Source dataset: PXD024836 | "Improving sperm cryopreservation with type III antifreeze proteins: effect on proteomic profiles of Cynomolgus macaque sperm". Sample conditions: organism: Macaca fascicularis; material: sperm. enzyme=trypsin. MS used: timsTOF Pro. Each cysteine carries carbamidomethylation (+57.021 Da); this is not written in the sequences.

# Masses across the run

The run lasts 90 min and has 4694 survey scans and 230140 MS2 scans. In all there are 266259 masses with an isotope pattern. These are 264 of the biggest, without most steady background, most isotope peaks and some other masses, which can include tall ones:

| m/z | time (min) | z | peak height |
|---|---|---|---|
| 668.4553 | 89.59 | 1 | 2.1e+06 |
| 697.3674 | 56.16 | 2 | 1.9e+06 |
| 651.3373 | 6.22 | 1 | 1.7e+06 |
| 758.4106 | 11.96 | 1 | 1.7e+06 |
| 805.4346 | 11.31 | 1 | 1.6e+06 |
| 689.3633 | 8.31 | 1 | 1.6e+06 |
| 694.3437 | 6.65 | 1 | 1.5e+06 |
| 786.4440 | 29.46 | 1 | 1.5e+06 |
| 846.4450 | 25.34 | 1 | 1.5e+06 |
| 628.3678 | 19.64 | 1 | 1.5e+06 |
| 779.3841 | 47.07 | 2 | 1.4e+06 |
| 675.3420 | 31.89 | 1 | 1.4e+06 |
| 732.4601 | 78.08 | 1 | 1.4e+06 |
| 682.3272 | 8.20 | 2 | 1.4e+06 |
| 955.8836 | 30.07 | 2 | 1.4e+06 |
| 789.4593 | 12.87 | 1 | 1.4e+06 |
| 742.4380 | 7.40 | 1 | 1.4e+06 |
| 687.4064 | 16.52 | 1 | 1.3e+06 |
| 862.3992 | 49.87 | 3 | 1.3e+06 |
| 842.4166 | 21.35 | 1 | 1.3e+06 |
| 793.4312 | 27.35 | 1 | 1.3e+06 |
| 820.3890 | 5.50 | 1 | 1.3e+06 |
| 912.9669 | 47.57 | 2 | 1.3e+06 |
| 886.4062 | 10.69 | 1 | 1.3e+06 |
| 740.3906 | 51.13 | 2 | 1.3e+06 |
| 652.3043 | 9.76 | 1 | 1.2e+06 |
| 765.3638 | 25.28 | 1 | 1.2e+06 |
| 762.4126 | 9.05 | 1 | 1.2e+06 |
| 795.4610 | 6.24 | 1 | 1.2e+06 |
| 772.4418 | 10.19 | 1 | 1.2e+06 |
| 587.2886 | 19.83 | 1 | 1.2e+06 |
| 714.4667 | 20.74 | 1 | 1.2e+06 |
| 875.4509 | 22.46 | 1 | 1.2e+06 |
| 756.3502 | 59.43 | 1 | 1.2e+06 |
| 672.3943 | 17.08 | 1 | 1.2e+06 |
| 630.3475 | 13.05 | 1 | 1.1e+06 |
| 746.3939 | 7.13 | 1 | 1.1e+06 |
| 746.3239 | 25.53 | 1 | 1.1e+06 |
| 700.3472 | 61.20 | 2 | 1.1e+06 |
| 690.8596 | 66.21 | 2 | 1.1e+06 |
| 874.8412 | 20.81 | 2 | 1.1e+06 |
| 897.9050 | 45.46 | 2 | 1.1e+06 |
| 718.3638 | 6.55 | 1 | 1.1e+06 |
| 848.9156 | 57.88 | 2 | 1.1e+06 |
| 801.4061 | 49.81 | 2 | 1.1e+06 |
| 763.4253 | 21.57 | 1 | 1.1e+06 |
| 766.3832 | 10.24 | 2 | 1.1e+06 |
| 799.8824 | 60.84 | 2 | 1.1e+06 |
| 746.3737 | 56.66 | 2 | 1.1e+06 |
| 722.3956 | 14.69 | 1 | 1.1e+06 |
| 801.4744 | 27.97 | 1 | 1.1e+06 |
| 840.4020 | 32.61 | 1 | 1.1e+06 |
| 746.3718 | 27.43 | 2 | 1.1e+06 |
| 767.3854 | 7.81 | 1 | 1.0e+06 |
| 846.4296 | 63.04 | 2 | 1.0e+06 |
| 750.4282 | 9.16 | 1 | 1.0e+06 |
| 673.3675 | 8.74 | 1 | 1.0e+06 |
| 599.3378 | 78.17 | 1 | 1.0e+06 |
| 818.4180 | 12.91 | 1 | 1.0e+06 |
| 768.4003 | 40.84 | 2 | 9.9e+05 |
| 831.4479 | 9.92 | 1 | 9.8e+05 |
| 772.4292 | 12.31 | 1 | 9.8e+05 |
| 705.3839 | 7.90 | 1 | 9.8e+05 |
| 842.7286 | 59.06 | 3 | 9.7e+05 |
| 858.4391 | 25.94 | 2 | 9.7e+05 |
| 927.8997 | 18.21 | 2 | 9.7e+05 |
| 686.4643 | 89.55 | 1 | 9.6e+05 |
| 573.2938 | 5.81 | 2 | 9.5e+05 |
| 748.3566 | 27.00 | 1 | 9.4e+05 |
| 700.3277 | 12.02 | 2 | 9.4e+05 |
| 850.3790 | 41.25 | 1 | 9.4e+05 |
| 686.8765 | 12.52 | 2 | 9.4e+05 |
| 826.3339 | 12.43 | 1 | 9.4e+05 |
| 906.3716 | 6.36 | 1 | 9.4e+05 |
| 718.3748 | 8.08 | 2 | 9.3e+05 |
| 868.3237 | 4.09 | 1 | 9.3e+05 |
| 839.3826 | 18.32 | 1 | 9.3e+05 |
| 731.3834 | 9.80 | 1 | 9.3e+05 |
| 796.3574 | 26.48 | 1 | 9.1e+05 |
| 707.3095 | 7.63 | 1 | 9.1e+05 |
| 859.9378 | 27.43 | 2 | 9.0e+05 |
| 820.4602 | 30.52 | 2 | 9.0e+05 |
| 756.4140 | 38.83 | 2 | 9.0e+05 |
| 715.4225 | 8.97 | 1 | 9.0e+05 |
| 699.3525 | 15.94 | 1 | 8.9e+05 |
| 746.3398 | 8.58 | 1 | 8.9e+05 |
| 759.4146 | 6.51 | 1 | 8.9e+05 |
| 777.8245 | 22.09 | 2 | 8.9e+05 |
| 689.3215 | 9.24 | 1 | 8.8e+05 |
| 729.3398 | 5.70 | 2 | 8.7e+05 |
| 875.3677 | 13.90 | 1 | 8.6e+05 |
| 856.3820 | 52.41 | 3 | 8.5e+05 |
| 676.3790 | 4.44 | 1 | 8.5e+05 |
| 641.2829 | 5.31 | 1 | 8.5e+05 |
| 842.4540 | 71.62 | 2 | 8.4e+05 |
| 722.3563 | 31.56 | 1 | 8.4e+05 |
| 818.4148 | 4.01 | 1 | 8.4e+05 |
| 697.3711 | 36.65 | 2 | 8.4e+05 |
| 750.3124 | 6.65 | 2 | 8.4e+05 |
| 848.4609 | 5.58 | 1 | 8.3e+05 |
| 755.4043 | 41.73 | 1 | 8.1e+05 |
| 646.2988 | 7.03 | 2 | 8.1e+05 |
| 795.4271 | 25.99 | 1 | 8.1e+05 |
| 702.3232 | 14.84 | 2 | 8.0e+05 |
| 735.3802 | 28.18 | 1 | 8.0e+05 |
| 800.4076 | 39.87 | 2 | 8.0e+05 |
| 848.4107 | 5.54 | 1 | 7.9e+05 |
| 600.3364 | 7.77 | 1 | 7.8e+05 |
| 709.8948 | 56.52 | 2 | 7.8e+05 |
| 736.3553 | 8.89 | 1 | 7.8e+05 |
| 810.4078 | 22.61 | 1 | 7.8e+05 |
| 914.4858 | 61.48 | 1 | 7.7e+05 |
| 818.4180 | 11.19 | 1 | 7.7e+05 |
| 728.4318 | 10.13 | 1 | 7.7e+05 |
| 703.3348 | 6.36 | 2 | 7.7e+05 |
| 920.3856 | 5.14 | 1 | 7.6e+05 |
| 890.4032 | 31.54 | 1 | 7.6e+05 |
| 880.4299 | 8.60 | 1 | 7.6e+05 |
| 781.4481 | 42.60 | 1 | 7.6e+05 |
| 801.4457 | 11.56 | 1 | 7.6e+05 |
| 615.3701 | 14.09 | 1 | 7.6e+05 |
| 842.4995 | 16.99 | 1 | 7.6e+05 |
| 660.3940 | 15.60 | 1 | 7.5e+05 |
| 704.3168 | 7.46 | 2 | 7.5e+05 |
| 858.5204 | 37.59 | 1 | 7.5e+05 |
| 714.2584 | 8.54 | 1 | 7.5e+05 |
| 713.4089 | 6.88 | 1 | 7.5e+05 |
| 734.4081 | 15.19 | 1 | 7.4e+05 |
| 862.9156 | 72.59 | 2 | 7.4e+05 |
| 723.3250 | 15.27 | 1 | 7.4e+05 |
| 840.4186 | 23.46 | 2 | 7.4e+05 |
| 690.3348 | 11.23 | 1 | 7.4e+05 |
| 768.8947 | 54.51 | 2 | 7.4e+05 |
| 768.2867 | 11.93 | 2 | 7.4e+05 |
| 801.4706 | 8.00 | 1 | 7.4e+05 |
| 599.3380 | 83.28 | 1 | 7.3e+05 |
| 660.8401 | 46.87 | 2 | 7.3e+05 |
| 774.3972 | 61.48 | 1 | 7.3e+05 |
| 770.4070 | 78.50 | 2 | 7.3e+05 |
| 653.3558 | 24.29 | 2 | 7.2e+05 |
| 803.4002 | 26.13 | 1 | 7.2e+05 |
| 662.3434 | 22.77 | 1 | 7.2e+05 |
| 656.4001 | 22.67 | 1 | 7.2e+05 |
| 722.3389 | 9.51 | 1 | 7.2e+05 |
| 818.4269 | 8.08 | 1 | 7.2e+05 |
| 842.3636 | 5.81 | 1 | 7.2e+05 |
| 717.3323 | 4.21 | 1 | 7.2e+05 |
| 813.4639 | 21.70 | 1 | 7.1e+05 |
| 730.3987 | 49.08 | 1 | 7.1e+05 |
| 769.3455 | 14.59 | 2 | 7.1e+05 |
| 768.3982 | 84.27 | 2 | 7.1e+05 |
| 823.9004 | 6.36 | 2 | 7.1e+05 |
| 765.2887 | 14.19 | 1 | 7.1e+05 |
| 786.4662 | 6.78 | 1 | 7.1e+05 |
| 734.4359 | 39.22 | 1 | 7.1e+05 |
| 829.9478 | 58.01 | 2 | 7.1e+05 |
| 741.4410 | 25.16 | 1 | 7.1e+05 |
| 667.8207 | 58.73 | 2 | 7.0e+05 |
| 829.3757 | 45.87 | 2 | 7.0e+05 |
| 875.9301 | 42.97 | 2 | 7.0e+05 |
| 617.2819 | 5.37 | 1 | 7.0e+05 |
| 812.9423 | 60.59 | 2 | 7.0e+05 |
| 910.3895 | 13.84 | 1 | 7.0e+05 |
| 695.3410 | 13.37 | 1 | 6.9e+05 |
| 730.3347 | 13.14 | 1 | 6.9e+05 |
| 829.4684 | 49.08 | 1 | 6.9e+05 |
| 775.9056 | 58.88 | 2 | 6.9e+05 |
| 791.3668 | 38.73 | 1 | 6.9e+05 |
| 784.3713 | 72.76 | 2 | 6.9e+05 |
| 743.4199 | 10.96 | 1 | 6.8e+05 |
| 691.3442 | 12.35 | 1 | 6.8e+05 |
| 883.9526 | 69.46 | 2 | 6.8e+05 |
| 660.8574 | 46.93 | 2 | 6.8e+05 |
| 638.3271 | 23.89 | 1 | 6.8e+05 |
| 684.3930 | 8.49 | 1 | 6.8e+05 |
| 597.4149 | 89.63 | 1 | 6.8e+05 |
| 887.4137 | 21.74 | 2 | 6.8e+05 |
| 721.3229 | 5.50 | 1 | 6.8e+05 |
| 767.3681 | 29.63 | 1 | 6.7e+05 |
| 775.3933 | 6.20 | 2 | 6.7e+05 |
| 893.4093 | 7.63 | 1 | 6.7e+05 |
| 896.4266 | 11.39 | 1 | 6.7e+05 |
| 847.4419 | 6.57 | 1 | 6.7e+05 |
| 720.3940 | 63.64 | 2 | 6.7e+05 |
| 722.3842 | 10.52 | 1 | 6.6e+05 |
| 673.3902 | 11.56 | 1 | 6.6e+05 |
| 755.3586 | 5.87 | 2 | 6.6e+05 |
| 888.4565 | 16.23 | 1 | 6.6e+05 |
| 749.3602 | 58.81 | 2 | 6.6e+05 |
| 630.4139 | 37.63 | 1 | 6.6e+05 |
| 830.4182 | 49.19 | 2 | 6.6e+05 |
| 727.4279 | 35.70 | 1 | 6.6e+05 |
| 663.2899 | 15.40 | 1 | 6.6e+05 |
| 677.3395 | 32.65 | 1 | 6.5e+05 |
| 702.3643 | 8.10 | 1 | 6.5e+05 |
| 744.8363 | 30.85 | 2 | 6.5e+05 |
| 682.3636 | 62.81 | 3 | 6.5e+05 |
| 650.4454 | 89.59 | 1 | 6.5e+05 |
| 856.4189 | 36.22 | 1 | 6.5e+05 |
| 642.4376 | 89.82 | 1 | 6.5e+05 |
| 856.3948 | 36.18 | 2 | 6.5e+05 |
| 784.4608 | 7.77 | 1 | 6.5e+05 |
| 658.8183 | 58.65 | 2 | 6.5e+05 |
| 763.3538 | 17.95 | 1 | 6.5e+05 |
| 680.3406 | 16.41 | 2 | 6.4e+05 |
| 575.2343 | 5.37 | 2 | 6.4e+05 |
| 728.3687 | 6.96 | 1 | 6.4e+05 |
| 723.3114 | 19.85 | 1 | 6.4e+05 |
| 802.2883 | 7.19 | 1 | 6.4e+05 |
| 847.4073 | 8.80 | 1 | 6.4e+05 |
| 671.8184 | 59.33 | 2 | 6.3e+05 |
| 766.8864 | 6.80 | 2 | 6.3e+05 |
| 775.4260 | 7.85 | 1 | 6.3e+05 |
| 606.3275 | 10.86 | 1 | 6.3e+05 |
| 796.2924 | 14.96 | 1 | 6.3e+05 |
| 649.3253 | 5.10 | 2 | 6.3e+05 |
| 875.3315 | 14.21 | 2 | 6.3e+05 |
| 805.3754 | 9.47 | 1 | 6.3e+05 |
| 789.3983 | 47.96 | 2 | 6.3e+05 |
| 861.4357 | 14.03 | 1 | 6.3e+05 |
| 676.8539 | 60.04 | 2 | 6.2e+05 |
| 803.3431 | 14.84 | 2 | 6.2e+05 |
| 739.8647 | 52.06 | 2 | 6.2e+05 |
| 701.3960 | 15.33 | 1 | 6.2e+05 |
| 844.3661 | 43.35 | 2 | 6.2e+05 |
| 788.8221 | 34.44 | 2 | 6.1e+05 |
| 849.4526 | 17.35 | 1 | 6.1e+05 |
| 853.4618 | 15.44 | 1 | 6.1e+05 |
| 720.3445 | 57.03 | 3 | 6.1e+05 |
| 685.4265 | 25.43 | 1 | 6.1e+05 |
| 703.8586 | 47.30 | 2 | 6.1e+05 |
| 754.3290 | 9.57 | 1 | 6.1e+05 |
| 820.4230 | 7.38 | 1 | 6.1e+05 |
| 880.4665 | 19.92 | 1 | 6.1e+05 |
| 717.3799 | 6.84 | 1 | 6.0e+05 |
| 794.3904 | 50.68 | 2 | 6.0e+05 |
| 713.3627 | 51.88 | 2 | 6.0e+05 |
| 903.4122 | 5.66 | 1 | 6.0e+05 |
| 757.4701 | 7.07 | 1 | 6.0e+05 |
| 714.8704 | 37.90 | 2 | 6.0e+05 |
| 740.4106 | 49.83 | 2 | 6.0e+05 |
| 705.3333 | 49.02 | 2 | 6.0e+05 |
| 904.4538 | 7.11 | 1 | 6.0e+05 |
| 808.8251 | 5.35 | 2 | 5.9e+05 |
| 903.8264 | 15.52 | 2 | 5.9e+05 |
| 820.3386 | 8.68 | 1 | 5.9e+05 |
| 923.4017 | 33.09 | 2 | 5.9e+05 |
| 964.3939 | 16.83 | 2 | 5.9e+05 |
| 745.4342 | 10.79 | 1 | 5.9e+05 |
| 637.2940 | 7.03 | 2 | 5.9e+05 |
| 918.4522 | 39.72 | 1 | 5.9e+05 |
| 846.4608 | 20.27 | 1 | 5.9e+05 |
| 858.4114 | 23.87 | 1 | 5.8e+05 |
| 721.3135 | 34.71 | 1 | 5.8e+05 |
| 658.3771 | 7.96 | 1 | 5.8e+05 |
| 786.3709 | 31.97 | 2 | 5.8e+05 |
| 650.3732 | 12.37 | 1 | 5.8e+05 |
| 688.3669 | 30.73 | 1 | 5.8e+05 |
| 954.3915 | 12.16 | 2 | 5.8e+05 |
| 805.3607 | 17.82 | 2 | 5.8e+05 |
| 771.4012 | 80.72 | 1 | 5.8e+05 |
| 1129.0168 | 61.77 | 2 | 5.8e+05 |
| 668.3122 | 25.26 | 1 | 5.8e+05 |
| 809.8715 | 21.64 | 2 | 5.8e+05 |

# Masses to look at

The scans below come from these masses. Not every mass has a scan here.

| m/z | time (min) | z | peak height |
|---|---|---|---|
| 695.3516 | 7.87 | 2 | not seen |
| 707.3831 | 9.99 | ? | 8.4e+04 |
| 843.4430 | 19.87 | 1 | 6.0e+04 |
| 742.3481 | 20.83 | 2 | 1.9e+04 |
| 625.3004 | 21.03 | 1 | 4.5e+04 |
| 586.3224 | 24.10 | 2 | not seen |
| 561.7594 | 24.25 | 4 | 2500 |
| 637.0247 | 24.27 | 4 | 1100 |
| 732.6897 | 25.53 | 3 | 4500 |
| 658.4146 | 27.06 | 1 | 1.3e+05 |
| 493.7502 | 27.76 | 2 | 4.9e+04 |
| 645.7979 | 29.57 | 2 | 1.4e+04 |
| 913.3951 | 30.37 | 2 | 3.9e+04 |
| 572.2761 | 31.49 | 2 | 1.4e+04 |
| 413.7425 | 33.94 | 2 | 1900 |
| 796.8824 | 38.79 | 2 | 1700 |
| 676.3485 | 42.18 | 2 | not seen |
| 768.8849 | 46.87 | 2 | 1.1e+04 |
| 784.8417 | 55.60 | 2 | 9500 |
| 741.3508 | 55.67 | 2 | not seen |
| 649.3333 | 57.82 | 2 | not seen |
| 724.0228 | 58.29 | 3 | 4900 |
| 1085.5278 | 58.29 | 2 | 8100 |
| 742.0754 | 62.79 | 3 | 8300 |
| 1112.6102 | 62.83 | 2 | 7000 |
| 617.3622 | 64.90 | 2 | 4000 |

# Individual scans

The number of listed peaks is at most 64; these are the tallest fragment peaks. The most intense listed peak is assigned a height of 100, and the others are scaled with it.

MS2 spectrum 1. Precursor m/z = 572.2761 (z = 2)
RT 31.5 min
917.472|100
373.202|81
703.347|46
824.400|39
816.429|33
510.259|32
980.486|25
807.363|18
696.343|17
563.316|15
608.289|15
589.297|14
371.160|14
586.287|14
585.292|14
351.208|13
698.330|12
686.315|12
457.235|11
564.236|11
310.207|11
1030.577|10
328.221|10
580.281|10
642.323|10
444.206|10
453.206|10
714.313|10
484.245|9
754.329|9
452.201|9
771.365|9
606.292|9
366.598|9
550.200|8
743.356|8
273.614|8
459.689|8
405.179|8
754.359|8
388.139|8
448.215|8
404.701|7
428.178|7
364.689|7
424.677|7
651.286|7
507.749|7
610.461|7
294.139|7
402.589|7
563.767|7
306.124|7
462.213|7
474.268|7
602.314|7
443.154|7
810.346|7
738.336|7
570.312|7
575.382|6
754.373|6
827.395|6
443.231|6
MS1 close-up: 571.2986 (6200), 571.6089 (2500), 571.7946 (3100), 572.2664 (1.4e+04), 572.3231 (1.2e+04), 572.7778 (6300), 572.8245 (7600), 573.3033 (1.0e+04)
What it could be:
1. YGVQWHPEK (99%)
Peak annotations: y3+ = 373.20 | y4+ = 510.26 | y5+ = 696.34 | y6+ = 824.40 | y8+ = 980.49 | b4+ = 448.22 | b6+ = 771.37 | y6-NH3+ = 807.36 | b6-NH3+ = 754.33 | a6+ = 743.36 | prec-NH3++ = 563.77 | int(QWH) = 452.20

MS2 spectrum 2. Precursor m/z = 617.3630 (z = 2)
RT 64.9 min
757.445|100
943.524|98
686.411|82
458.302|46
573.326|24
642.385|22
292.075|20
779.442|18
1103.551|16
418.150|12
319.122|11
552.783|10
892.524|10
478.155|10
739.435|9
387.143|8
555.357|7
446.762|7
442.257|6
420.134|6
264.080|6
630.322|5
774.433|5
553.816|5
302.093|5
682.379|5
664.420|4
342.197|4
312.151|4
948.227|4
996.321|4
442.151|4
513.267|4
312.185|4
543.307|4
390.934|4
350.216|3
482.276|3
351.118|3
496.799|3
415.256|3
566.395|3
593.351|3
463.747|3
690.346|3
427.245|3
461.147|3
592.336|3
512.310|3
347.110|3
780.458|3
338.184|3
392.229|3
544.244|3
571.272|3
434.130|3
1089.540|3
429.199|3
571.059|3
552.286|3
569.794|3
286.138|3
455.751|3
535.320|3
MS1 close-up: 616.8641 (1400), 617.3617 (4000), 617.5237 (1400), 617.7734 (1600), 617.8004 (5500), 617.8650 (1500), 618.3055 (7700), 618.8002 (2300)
What it could be:
1. LEVLHSLPAVR (60%)
Peak annotations: y5+ = 555.36 | y6+ = 642.39 | y7+ = 779.44 | y8+ = 892.52 | y8++ = 446.76 | b3+ = 342.20 | b5+ = 592.34 | b7-H2O+ = 774.43

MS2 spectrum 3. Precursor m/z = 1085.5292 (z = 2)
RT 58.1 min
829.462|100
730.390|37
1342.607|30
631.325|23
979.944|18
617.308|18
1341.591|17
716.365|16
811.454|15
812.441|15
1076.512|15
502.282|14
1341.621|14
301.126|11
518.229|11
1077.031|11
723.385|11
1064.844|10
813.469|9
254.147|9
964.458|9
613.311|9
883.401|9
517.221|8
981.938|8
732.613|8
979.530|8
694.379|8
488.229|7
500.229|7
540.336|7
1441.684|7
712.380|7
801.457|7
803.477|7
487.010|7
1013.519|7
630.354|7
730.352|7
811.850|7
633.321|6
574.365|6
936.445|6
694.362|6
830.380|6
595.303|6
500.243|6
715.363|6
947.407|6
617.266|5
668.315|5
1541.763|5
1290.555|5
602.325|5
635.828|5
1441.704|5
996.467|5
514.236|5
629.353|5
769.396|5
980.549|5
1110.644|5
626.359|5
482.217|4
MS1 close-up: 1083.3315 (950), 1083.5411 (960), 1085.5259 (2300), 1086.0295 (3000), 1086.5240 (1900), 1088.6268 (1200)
What it could be:
1. IVSTTEVVPALDDLNSHVTC (85%)
Peak annotations: y7+ = 830.38 | y12+ = 1341.62 | b5+ = 502.28 | b6+ = 631.33 | b7+ = 730.39 | b8+ = 829.46 | b11+ = 1110.64 | b6-H2O+ = 613.31 | b7-H2O+ = 712.38 | b8-H2O+ = 811.45 | b10-H2O+ = 979.53 | prec-H2O++ = 1076.51 | prec-NH3++ = 1077.03

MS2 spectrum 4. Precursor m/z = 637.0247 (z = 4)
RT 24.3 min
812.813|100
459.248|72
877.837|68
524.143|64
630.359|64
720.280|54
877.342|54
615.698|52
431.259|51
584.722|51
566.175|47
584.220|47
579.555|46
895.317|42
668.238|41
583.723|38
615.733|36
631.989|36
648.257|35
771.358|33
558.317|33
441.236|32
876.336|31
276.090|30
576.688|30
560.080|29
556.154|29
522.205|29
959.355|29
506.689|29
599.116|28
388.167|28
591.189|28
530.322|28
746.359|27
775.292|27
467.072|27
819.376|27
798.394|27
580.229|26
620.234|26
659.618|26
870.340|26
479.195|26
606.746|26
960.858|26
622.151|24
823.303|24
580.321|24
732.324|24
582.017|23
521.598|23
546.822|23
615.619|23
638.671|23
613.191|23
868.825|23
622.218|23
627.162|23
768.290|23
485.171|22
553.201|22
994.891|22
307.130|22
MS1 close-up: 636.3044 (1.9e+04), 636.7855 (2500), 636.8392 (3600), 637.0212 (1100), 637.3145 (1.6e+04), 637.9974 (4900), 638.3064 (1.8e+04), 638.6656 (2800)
What it could be:
1. KGSSVVAYEGQSWHDYCFHCK (90%)
Peak annotations: y8++ = 583.72 | y10++ = 720.28 | y12++ = 812.81 | y13++ = 877.34 | b5+ = 459.25 | b6+ = 558.32 | y7-NH3++ = 506.69 | y9-NH3++ = 668.24 | y11-H2O++ = 775.29 | y13-NH3++ = 868.83 | b5-H2O+ = 441.24 | a5+ = 431.26 | a6+ = 530.32 | y8++ M+1 = 584.22 | y8++ M+2 = 584.72 | y13++ M+1 = 877.84

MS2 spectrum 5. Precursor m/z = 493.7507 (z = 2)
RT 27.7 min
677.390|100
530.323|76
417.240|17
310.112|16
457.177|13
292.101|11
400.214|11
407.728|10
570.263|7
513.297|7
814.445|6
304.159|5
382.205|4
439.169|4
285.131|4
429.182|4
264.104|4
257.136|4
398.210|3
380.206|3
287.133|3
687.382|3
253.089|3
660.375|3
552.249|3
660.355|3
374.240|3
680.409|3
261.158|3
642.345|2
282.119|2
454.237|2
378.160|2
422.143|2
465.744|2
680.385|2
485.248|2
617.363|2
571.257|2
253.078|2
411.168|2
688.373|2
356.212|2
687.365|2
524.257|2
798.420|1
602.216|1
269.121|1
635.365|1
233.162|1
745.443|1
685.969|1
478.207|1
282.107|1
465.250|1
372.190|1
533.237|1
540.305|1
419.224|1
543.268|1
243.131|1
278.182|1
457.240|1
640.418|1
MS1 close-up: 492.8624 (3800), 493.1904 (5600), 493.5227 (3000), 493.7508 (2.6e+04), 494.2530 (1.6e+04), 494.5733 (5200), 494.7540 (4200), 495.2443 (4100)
What it could be:
1. GDHFLLER (99%)
Peak annotations: y2+ = 304.16 | y3+ = 417.24 | y4+ = 530.32 | y5+ = 677.39 | y6+ = 814.45 | y6++ = 407.73 | b3+ = 310.11 | b4+ = 457.18 | b5+ = 570.26 | y2-NH3+ = 287.13 | y3-NH3+ = 400.21 | y4-NH3+ = 513.30 | y5-NH3+ = 660.38 | b3-H2O+ = 292.10 | b4-H2O+ = 439.17 | b5-H2O+ = 552.25 | a3+ = 282.12 | a4+ = 429.18 | int(FL-CO) = 233.16 | int(LE) = 243.13 | int(DH) = 253.09 | int(HF-CO) = 257.14 | int(FL) = 261.16 | int(HF) = 285.13 | int(LLE) = 356.21 | int(FLL) = 374.24

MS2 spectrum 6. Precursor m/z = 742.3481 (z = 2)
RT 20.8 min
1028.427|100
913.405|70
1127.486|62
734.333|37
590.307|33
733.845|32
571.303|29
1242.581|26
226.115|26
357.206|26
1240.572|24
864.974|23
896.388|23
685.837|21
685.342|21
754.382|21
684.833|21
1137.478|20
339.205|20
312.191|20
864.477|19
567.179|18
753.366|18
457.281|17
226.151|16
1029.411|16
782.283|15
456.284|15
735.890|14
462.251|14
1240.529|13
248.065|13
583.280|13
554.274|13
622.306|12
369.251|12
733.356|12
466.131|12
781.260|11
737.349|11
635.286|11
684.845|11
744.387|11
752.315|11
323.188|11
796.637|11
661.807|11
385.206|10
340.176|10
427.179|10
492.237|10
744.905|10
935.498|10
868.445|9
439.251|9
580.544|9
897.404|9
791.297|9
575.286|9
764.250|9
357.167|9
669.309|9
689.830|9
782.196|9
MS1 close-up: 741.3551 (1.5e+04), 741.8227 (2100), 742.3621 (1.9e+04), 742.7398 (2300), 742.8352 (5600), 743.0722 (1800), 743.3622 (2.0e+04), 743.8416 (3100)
What it could be:
1. DKLVDCYQDISK (99%)
Peak annotations: y4+ = 462.25 | y5+ = 590.31 | y6+ = 753.37 | y7+ = 913.41 | y8+ = 1028.43 | y9+ = 1127.49 | y10+ = 1240.57 | y11++ = 684.85 | b3+ = 357.21 | b4+ = 456.28 | b5+ = 571.30 | b9+ = 1137.48 | b11++ = 669.31 | y7-NH3+ = 896.39 | b2-H2O+ = 226.12 | b3-H2O+ = 339.21 | b4-NH3+ = 439.25 | b5-NH3+ = 554.27 | b6-H2O++ = 357.17 | prec-H2O++ = 733.36 | prec-NH3++ = 733.85 | int(DCYQ) = 567.18

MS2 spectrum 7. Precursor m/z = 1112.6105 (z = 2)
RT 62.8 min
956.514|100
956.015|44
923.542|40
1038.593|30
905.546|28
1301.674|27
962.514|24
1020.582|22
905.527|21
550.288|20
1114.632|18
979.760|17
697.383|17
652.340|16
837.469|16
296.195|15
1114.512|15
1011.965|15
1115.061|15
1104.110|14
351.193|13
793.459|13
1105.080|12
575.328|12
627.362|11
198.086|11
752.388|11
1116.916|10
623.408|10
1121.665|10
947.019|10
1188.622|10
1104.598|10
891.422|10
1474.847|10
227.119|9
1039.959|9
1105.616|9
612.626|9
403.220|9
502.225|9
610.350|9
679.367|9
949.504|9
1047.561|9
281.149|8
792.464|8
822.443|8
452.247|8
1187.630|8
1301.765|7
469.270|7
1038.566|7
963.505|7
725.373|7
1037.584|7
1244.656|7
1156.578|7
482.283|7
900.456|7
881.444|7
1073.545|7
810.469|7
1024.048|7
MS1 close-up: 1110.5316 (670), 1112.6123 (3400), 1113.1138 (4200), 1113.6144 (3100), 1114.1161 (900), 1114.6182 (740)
What it could be:
1. ISIPANTLINPQPITTFQQK (90%)
Peak annotations: y3+ = 403.22 | y4+ = 550.29 | y6+ = 752.39 | y8+ = 962.51 | y10+ = 1187.63 | y11+ = 1301.67 | y17++ = 956.02 | b7+ = 697.38 | b8+ = 810.47 | b9+ = 923.54 | b10+ = 1037.58 | y9-NH3+ = 1073.55 | y17-H2O++ = 947.02 | y19-NH3++ = 1047.56 | b3-H2O+ = 296.20 | b7-H2O+ = 679.37 | b8-H2O+ = 792.46 | b8-NH3+ = 793.46 | b9-H2O+ = 905.55 | b10-NH3+ = 1020.58 | prec-NH3++ = 1104.11 | int(PANTLI) = 610.35

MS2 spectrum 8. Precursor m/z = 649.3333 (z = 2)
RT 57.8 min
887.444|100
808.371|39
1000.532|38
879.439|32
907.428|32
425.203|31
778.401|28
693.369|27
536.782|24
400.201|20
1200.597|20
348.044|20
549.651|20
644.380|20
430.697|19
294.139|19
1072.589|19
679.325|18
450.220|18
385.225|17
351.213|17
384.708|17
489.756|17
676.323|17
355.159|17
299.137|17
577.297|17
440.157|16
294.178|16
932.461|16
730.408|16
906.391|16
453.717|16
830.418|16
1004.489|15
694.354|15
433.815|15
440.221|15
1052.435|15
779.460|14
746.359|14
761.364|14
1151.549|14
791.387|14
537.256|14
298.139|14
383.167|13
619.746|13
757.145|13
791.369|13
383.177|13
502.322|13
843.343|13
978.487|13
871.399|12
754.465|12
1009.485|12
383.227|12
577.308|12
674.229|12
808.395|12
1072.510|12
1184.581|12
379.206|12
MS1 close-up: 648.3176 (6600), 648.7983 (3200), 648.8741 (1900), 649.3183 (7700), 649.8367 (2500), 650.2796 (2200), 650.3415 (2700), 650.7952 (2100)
What it could be:
1. PEAIGHWNVFK (99%)
Peak annotations: y2+ = 294.18 | y5+ = 693.37 | y6+ = 830.42 | y7+ = 887.44 | y8+ = 1000.53 | y10+ = 1200.60 | b3+ = 298.14 | b7+ = 791.39 | b9+ = 1004.49 | b10+ = 1151.55 | int(AIGH) = 379.21 | int(HWNV) = 537.26

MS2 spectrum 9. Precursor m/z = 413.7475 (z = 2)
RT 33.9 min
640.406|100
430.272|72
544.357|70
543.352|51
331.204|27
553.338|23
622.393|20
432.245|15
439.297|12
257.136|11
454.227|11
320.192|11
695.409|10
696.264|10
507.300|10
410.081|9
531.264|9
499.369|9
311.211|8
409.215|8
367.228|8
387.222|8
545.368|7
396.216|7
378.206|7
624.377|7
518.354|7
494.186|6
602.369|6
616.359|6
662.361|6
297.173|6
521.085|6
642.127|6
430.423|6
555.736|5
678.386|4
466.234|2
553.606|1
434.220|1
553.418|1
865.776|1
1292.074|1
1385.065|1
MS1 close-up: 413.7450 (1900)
What it could be:
1. WPIVGVR (70%)
Peak annotations: y3+ = 331.20 | y4+ = 430.27 | y5+ = 543.35 | y6+ = 640.41

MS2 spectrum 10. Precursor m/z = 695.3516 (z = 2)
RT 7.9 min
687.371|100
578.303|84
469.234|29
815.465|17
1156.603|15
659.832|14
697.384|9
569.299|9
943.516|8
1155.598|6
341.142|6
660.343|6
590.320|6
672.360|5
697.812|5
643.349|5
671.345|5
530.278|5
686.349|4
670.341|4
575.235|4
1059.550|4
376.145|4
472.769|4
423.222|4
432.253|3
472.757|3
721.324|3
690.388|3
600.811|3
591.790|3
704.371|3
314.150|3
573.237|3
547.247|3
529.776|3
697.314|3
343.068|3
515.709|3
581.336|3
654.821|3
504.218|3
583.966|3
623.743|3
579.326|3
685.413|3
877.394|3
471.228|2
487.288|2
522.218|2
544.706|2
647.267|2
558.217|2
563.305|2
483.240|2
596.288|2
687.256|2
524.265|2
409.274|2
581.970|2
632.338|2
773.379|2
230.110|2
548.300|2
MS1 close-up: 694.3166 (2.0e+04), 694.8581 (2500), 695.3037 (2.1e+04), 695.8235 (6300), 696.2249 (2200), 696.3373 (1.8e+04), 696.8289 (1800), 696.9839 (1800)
What it could be:
1. AYPDQKPGTSGLR (99%)
Peak annotations: y4+ = 432.25 | y6+ = 590.32 | y7+ = 687.37 | y8+ = 815.47 | y9+ = 943.52 | y10++ = 529.78 | y11+ = 1155.60 | y11++ = 578.30 | y12++ = 659.83 | b5+ = 575.24 | y7-NH3+ = 670.34 | y11-H2O++ = 569.30 | b3-H2O+ = 314.15 | b5-NH3+ = 558.22 | a5+ = 547.25 | prec-H2O++ = 686.35 | int(PDQ) = 341.14 | int(YPD) = 376.15 | int(PDQK) = 469.23

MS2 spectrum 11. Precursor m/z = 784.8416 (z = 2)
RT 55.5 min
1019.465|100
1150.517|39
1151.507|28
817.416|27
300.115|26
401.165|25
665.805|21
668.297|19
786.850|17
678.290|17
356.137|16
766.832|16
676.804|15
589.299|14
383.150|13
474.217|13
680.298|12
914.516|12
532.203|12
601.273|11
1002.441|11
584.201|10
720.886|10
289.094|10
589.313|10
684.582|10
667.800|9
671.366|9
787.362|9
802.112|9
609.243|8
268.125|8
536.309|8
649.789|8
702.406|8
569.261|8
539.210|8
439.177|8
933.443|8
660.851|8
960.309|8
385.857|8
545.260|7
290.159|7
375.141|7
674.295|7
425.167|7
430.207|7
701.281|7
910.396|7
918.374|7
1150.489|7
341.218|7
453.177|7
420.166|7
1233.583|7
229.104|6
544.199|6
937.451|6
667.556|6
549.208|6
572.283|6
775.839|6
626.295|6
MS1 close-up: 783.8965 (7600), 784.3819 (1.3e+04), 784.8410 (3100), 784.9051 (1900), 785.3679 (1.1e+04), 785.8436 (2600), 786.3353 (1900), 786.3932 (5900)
What it could be:
1. DTTTMSDDIDWLR (99%)
Peak annotations: y4+ = 589.31 | y5+ = 702.41 | y6+ = 817.42 | y8+ = 1019.47 | y9+ = 1150.52 | y10++ = 626.30 | y11++ = 676.80 | y4-NH3+ = 572.28 | y8-NH3+ = 1002.44 | y11-H2O++ = 667.80 | y11-NH3++ = 668.30 | b3-H2O+ = 300.12 | b4-H2O+ = 401.17 | b5-H2O+ = 532.20 | prec-H2O++ = 775.84

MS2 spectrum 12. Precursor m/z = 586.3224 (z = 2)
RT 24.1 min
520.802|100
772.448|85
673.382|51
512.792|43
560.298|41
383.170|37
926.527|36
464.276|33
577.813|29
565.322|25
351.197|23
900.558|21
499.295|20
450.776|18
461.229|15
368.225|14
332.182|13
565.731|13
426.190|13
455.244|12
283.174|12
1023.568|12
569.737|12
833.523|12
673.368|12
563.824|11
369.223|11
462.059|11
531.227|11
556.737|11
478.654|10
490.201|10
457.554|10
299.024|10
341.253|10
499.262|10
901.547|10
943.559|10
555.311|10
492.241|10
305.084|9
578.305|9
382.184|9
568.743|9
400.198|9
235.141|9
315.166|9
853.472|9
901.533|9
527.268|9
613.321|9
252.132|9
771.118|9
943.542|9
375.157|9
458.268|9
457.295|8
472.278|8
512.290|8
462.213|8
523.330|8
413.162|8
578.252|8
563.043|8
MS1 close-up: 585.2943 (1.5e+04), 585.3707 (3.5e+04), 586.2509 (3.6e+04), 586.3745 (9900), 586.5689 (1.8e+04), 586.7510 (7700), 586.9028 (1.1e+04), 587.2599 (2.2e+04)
What it could be: not identified

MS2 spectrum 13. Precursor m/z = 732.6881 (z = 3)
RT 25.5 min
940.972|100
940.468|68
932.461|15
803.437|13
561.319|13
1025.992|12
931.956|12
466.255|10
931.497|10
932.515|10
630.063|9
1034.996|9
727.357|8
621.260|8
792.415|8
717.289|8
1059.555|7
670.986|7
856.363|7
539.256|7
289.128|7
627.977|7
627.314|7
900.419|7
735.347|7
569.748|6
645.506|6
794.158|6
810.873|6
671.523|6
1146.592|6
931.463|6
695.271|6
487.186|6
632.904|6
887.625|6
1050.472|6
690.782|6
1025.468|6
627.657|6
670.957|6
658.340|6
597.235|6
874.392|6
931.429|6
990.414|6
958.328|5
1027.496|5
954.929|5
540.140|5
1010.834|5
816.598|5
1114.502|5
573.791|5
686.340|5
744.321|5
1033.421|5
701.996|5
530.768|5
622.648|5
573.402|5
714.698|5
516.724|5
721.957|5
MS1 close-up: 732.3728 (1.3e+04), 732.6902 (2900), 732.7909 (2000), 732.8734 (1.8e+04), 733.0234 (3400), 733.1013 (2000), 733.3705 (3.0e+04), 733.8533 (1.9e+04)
What it could be:
1. GAGM(+15.99)PGQHGQISQQELDTVVK (85%)
Peak annotations: y5+ = 561.32 | y7+ = 803.44 | y8+ = 931.50 | y8++ = 466.26 | y9+ = 1059.56 | y10+ = 1146.59 | y10++ = 573.79 | y17++ = 932.46 | b6+ = 487.19 | b11+ = 1050.47 | b20++ = 1025.47 | y19-NH3++ = 1025.99 | b7-H2O+ = 597.24 | b11-NH3+ = 1033.42 | b11-H2O++ = 516.72

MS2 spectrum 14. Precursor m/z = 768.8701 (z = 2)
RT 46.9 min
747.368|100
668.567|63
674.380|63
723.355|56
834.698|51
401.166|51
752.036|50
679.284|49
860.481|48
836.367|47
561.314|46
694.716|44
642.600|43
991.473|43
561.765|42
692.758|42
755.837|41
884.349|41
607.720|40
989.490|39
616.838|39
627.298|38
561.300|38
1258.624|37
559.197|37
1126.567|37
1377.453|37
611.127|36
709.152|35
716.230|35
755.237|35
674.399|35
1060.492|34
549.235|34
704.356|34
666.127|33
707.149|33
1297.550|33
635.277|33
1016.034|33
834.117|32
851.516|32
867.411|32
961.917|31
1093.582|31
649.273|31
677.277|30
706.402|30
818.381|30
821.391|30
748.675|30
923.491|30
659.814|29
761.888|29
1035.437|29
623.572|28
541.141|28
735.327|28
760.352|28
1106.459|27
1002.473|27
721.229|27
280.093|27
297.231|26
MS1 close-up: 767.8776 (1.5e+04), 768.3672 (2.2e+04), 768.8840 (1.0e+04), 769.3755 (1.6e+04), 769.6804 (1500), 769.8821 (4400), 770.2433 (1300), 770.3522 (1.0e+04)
What it could be:
1. SPTDFEWLK(+43.01)QSR (40%)
Peak annotations: y4+ = 561.31 | y5+ = 674.40 | y6+ = 860.48 | b4+ = 401.17 | b6+ = 677.28

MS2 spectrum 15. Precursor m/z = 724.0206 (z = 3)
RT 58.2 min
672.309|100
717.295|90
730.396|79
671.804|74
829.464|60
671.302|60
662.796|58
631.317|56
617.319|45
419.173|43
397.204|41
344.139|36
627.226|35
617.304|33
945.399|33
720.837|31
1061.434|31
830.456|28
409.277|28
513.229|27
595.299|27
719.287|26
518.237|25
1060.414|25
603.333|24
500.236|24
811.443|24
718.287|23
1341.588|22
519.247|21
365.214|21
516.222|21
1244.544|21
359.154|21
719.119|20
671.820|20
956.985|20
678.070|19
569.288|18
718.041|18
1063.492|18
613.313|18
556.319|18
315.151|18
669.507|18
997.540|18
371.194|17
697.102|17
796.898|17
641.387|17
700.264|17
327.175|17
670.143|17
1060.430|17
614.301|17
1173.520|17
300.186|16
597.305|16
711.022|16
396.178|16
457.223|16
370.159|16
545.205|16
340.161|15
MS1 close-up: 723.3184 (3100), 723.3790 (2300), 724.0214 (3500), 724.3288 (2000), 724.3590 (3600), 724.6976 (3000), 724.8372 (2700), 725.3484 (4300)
The same neutral mass as scan 3, in a different charge state and at about the same time. Recurring here: that scan's b6+, b7+ and b8+.
What it could be:
1. IVSTTEVVPALDDLNSHVTC (90%)
Peak annotations: y4+ = 516.22 | y6+ = 717.30 | y6++ = 359.15 | y8+ = 945.40 | y9+ = 1060.43 | y10+ = 1173.52 | y11+ = 1244.54 | y12+ = 1341.59 | y12++ = 671.30 | y13++ = 720.84 | b3+ = 300.19 | b6+ = 631.32 | b7+ = 730.40 | b8+ = 829.46 | b10+ = 997.54 | y6-NH3+ = 700.26 | y12-NH3++ = 662.80 | b6-H2O+ = 613.31 | b8-H2O+ = 811.44 | a6+ = 603.33 | int(PALD) = 397.20 | int(STTE) = 419.17 | int(LDDL) = 457.22 | y12++ M+1 = 671.80 | y12++ M+2 = 672.31

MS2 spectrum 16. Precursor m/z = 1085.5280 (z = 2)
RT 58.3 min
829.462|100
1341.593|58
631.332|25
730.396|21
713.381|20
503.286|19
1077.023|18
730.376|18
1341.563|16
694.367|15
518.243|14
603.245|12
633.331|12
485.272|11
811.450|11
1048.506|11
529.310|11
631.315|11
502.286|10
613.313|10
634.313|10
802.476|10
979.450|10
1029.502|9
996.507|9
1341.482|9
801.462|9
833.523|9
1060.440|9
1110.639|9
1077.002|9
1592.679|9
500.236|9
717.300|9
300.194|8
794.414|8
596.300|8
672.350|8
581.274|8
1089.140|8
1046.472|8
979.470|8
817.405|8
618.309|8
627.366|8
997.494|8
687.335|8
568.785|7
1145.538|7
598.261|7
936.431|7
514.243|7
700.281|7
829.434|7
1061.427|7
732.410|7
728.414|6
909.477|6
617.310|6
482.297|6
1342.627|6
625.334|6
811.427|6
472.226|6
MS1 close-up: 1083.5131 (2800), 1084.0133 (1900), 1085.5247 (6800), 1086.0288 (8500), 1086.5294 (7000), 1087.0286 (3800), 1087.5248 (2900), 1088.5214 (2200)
Same neutral mass as scan 15, in a different charge state and at about the same time. Shared peaks include that scan's b3+, b6+, b7+, b8+, y6+, y9+ and y12+.
What it could be:
1. IVSTTEVVPALDDLNSHVTC (99%)
Peak annotations: y5+ = 603.25 | y6+ = 717.30 | y9+ = 1060.44 | y12+ = 1341.59 | y18++ = 979.47 | b3+ = 300.19 | b5+ = 502.29 | b6+ = 631.33 | b7+ = 730.40 | b8+ = 829.46 | b11+ = 1110.64 | b19++ = 996.51 | y6-NH3+ = 700.28 | b6-H2O+ = 613.31 | b8-H2O+ = 811.45 | prec-NH3++ = 1077.02

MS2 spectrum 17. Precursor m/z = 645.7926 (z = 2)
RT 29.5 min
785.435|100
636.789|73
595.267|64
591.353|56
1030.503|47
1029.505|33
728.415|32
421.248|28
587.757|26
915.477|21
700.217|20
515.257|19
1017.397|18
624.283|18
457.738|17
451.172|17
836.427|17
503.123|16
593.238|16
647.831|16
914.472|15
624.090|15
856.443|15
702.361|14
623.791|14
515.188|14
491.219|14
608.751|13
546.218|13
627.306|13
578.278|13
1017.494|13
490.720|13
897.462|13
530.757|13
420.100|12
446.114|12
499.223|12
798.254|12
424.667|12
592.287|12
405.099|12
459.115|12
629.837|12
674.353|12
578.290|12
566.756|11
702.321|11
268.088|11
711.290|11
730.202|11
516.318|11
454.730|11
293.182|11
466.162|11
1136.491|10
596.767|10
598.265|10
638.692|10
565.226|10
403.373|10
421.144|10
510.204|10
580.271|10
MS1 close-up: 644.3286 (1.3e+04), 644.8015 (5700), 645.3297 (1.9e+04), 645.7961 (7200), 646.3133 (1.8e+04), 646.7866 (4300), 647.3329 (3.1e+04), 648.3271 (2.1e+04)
What it could be:
1. TCDEGHGIFVR (99%)
Peak annotations: y3+ = 421.25 | y5+ = 591.35 | y6+ = 728.42 | y7+ = 785.44 | y8+ = 914.47 | y8++ = 457.74 | y9+ = 1029.51 | y9++ = 515.26 | y10++ = 595.27 | b6+ = 700.22 | b9+ = 1017.40 | y8-NH3+ = 897.46 | prec-H2O++ = 636.79

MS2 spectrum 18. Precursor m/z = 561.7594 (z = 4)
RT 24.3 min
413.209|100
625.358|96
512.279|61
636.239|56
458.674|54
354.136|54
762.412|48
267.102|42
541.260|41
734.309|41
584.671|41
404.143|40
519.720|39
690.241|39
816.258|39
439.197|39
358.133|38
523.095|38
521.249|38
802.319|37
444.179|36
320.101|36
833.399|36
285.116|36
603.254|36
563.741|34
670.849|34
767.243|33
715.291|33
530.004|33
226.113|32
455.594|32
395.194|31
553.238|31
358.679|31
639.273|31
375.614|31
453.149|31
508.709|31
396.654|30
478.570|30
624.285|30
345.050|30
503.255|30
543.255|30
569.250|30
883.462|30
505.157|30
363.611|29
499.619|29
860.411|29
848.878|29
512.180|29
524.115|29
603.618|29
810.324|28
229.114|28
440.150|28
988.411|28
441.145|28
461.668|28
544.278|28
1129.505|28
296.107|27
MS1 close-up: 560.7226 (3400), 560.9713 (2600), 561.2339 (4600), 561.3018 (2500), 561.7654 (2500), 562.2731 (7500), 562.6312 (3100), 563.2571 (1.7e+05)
What it could be:
1. EHSLDGEHFAMEVHIVHEK (90%)
Peak annotations: y3+ = 413.21 | y4+ = 512.28 | y5+ = 625.36 | y6+ = 762.41 | b2+ = 267.10 | b3+ = 354.14 | b6+ = 639.27 | b14++ = 810.32 | y3-H2O+ = 395.19 | b8-H2O++ = 444.18 | b10-H2O++ = 553.24

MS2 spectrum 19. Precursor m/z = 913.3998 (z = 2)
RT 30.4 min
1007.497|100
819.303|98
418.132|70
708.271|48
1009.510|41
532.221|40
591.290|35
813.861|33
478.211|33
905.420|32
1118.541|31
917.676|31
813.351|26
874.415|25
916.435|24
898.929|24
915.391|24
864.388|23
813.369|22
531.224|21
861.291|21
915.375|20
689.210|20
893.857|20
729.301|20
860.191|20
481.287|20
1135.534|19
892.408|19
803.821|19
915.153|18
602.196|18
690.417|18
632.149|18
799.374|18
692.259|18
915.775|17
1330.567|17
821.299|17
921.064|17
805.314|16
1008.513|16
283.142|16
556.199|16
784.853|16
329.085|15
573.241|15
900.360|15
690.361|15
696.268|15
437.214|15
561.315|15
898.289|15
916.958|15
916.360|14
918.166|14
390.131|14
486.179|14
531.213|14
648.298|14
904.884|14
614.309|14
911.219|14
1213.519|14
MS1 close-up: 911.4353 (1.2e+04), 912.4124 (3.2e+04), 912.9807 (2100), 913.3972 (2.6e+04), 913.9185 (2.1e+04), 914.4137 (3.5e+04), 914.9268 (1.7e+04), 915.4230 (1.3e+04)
What it could be:
1. AEGCICQPGYVLSEDK (99%)
Peak annotations: y4+ = 478.21 | y5+ = 591.29 | y6+ = 690.36 | y9+ = 1007.50 | y10+ = 1135.53 | y11++ = 648.30 | y13++ = 784.85 | y14++ = 813.37 | b4+ = 418.13 | b5+ = 531.22 | b7+ = 819.30 | b8+ = 916.36 | y10-NH3+ = 1118.54 | b12-H2O+ = 1330.57 | prec-NH3++ = 904.88

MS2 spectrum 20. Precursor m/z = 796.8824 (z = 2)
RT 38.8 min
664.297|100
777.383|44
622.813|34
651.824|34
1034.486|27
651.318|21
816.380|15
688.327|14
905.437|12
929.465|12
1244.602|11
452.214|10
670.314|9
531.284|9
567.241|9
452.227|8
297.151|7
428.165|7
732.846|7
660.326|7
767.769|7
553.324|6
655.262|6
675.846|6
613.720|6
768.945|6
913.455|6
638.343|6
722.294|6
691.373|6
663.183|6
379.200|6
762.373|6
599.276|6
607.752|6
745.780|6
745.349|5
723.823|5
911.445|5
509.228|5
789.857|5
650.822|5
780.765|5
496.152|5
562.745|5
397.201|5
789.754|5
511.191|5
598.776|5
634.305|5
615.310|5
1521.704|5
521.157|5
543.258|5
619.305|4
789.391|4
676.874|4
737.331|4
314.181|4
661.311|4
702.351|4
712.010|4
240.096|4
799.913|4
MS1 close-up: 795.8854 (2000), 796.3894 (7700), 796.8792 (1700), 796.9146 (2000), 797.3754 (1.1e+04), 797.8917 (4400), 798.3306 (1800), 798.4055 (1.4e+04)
What it could be:
1. AGYGPIEQLPDYNR (99%)
Peak annotations: y3+ = 452.23 | y4+ = 567.24 | y5+ = 664.30 | y6+ = 777.38 | y7+ = 905.44 | y8+ = 1034.49 | y10+ = 1244.60 | y10++ = 622.81 | y11++ = 651.32 | y12++ = 732.85 | y13+ = 1521.70 | b7+ = 688.33 | b8+ = 816.38 | b9+ = 929.47 | y8-NH3++ = 509.23 | b7-H2O+ = 670.31 | b9-H2O+ = 911.45 | a7+ = 660.33 | int(GPIE) = 397.20

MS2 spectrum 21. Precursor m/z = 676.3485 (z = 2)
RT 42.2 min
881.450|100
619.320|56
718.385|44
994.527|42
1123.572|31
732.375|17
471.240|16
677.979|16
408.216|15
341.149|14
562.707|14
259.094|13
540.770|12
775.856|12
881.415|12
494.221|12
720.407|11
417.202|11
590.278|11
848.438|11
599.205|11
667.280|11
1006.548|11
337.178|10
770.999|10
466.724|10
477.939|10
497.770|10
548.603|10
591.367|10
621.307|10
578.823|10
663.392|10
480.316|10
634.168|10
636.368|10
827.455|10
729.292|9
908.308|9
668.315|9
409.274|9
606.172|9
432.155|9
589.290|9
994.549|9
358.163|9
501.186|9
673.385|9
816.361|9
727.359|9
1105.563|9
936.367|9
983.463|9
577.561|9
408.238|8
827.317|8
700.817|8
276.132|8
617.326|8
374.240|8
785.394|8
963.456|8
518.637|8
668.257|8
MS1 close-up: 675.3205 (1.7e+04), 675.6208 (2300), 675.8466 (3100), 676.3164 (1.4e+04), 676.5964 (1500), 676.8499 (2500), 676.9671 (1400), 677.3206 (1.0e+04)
What it could be:
1. EVELYVTEIEK (99%)
Peak annotations: y5+ = 619.32 | y6+ = 718.39 | y7+ = 881.45 | y8+ = 994.53 | y8++ = 497.77 | y9+ = 1123.57 | b4+ = 471.24 | b8+ = 963.46 | y9-H2O+ = 1105.56

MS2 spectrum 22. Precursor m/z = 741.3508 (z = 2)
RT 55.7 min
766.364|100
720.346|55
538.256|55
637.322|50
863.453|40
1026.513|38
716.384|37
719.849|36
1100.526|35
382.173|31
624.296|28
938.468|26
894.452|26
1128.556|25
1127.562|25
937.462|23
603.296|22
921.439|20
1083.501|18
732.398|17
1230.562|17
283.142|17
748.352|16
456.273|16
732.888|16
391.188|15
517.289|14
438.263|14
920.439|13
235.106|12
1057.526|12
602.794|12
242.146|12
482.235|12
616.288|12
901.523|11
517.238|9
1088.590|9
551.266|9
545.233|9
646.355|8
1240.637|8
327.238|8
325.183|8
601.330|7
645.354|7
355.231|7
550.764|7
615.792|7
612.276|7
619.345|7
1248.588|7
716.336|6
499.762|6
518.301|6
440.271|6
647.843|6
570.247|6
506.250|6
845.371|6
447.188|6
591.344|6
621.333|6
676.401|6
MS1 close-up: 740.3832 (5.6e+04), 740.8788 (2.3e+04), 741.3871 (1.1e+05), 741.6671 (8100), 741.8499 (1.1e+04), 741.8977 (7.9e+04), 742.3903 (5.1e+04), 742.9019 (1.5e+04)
What it could be:
1. SFFYK(+43.01)EVFESR (90%)
Peak annotations: y3+ = 391.19 | y4+ = 538.26 | y5+ = 637.32 | y6+ = 766.36 | y7+ = 937.46 | y8+ = 1100.53 | y8++ = 550.76 | y9++ = 624.30 | b2+ = 235.11 | b3+ = 382.17 | b4+ = 545.23 | b5+ = 716.34 | b6+ = 845.37 | y6-H2O+ = 748.35 | y7-NH3+ = 920.44 | y8-NH3+ = 1083.50 | y9-NH3+ = 1230.56 | y9-NH3++ = 615.79 | a4+ = 517.24 | int(FYK(+43.01)) = 482.24 | y8++ M+1 = 551.27 | y7+ M+1 = 938.47

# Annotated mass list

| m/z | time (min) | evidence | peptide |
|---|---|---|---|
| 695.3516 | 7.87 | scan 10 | AYPDQKPGTSGLR |
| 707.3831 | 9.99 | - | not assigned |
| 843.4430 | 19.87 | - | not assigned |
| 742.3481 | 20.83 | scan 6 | DKLVDCYQDISK |
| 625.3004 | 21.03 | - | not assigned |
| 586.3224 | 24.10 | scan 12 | not assigned |
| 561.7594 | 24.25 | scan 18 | EHSLDGEHFAMEVHIVHEK |
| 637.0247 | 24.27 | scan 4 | KGSSVVAYEGQSWHDYCFHCK |
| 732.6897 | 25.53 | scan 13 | GAGM(+15.99)PGQHGQISQQELDTVVK |
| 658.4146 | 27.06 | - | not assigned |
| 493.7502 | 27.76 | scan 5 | GDHFLLER |
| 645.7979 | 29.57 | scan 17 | TCDEGHGIFVR |
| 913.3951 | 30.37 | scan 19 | AEGCICQPGYVLSEDK |
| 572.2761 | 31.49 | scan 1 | YGVQWHPEK |
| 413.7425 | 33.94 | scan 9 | WPIVGVR (uncertain) |
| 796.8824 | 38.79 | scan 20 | AGYGPIEQLPDYNR |
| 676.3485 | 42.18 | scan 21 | EVELYVTEIEK |
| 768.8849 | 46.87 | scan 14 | SPTDFEWLK(+43.01)QSR (only a guess) |
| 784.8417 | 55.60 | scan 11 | DTTTMSDDIDWLR |
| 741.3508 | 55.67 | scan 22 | SFFYK(+43.01)EVFESR |
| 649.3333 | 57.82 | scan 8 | PEAIGHWNVFK |
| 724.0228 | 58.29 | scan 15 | IVSTTEVVPALDDLNSHVTC |
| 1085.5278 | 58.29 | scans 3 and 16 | IVSTTEVVPALDDLNSHVTC |
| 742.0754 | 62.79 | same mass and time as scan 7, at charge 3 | ISIPANTLINPQPITTFQQK |
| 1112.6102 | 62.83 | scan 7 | ISIPANTLINPQPITTFQQK |
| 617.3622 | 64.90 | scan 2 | LEVLHSLPAVR (uncertain) |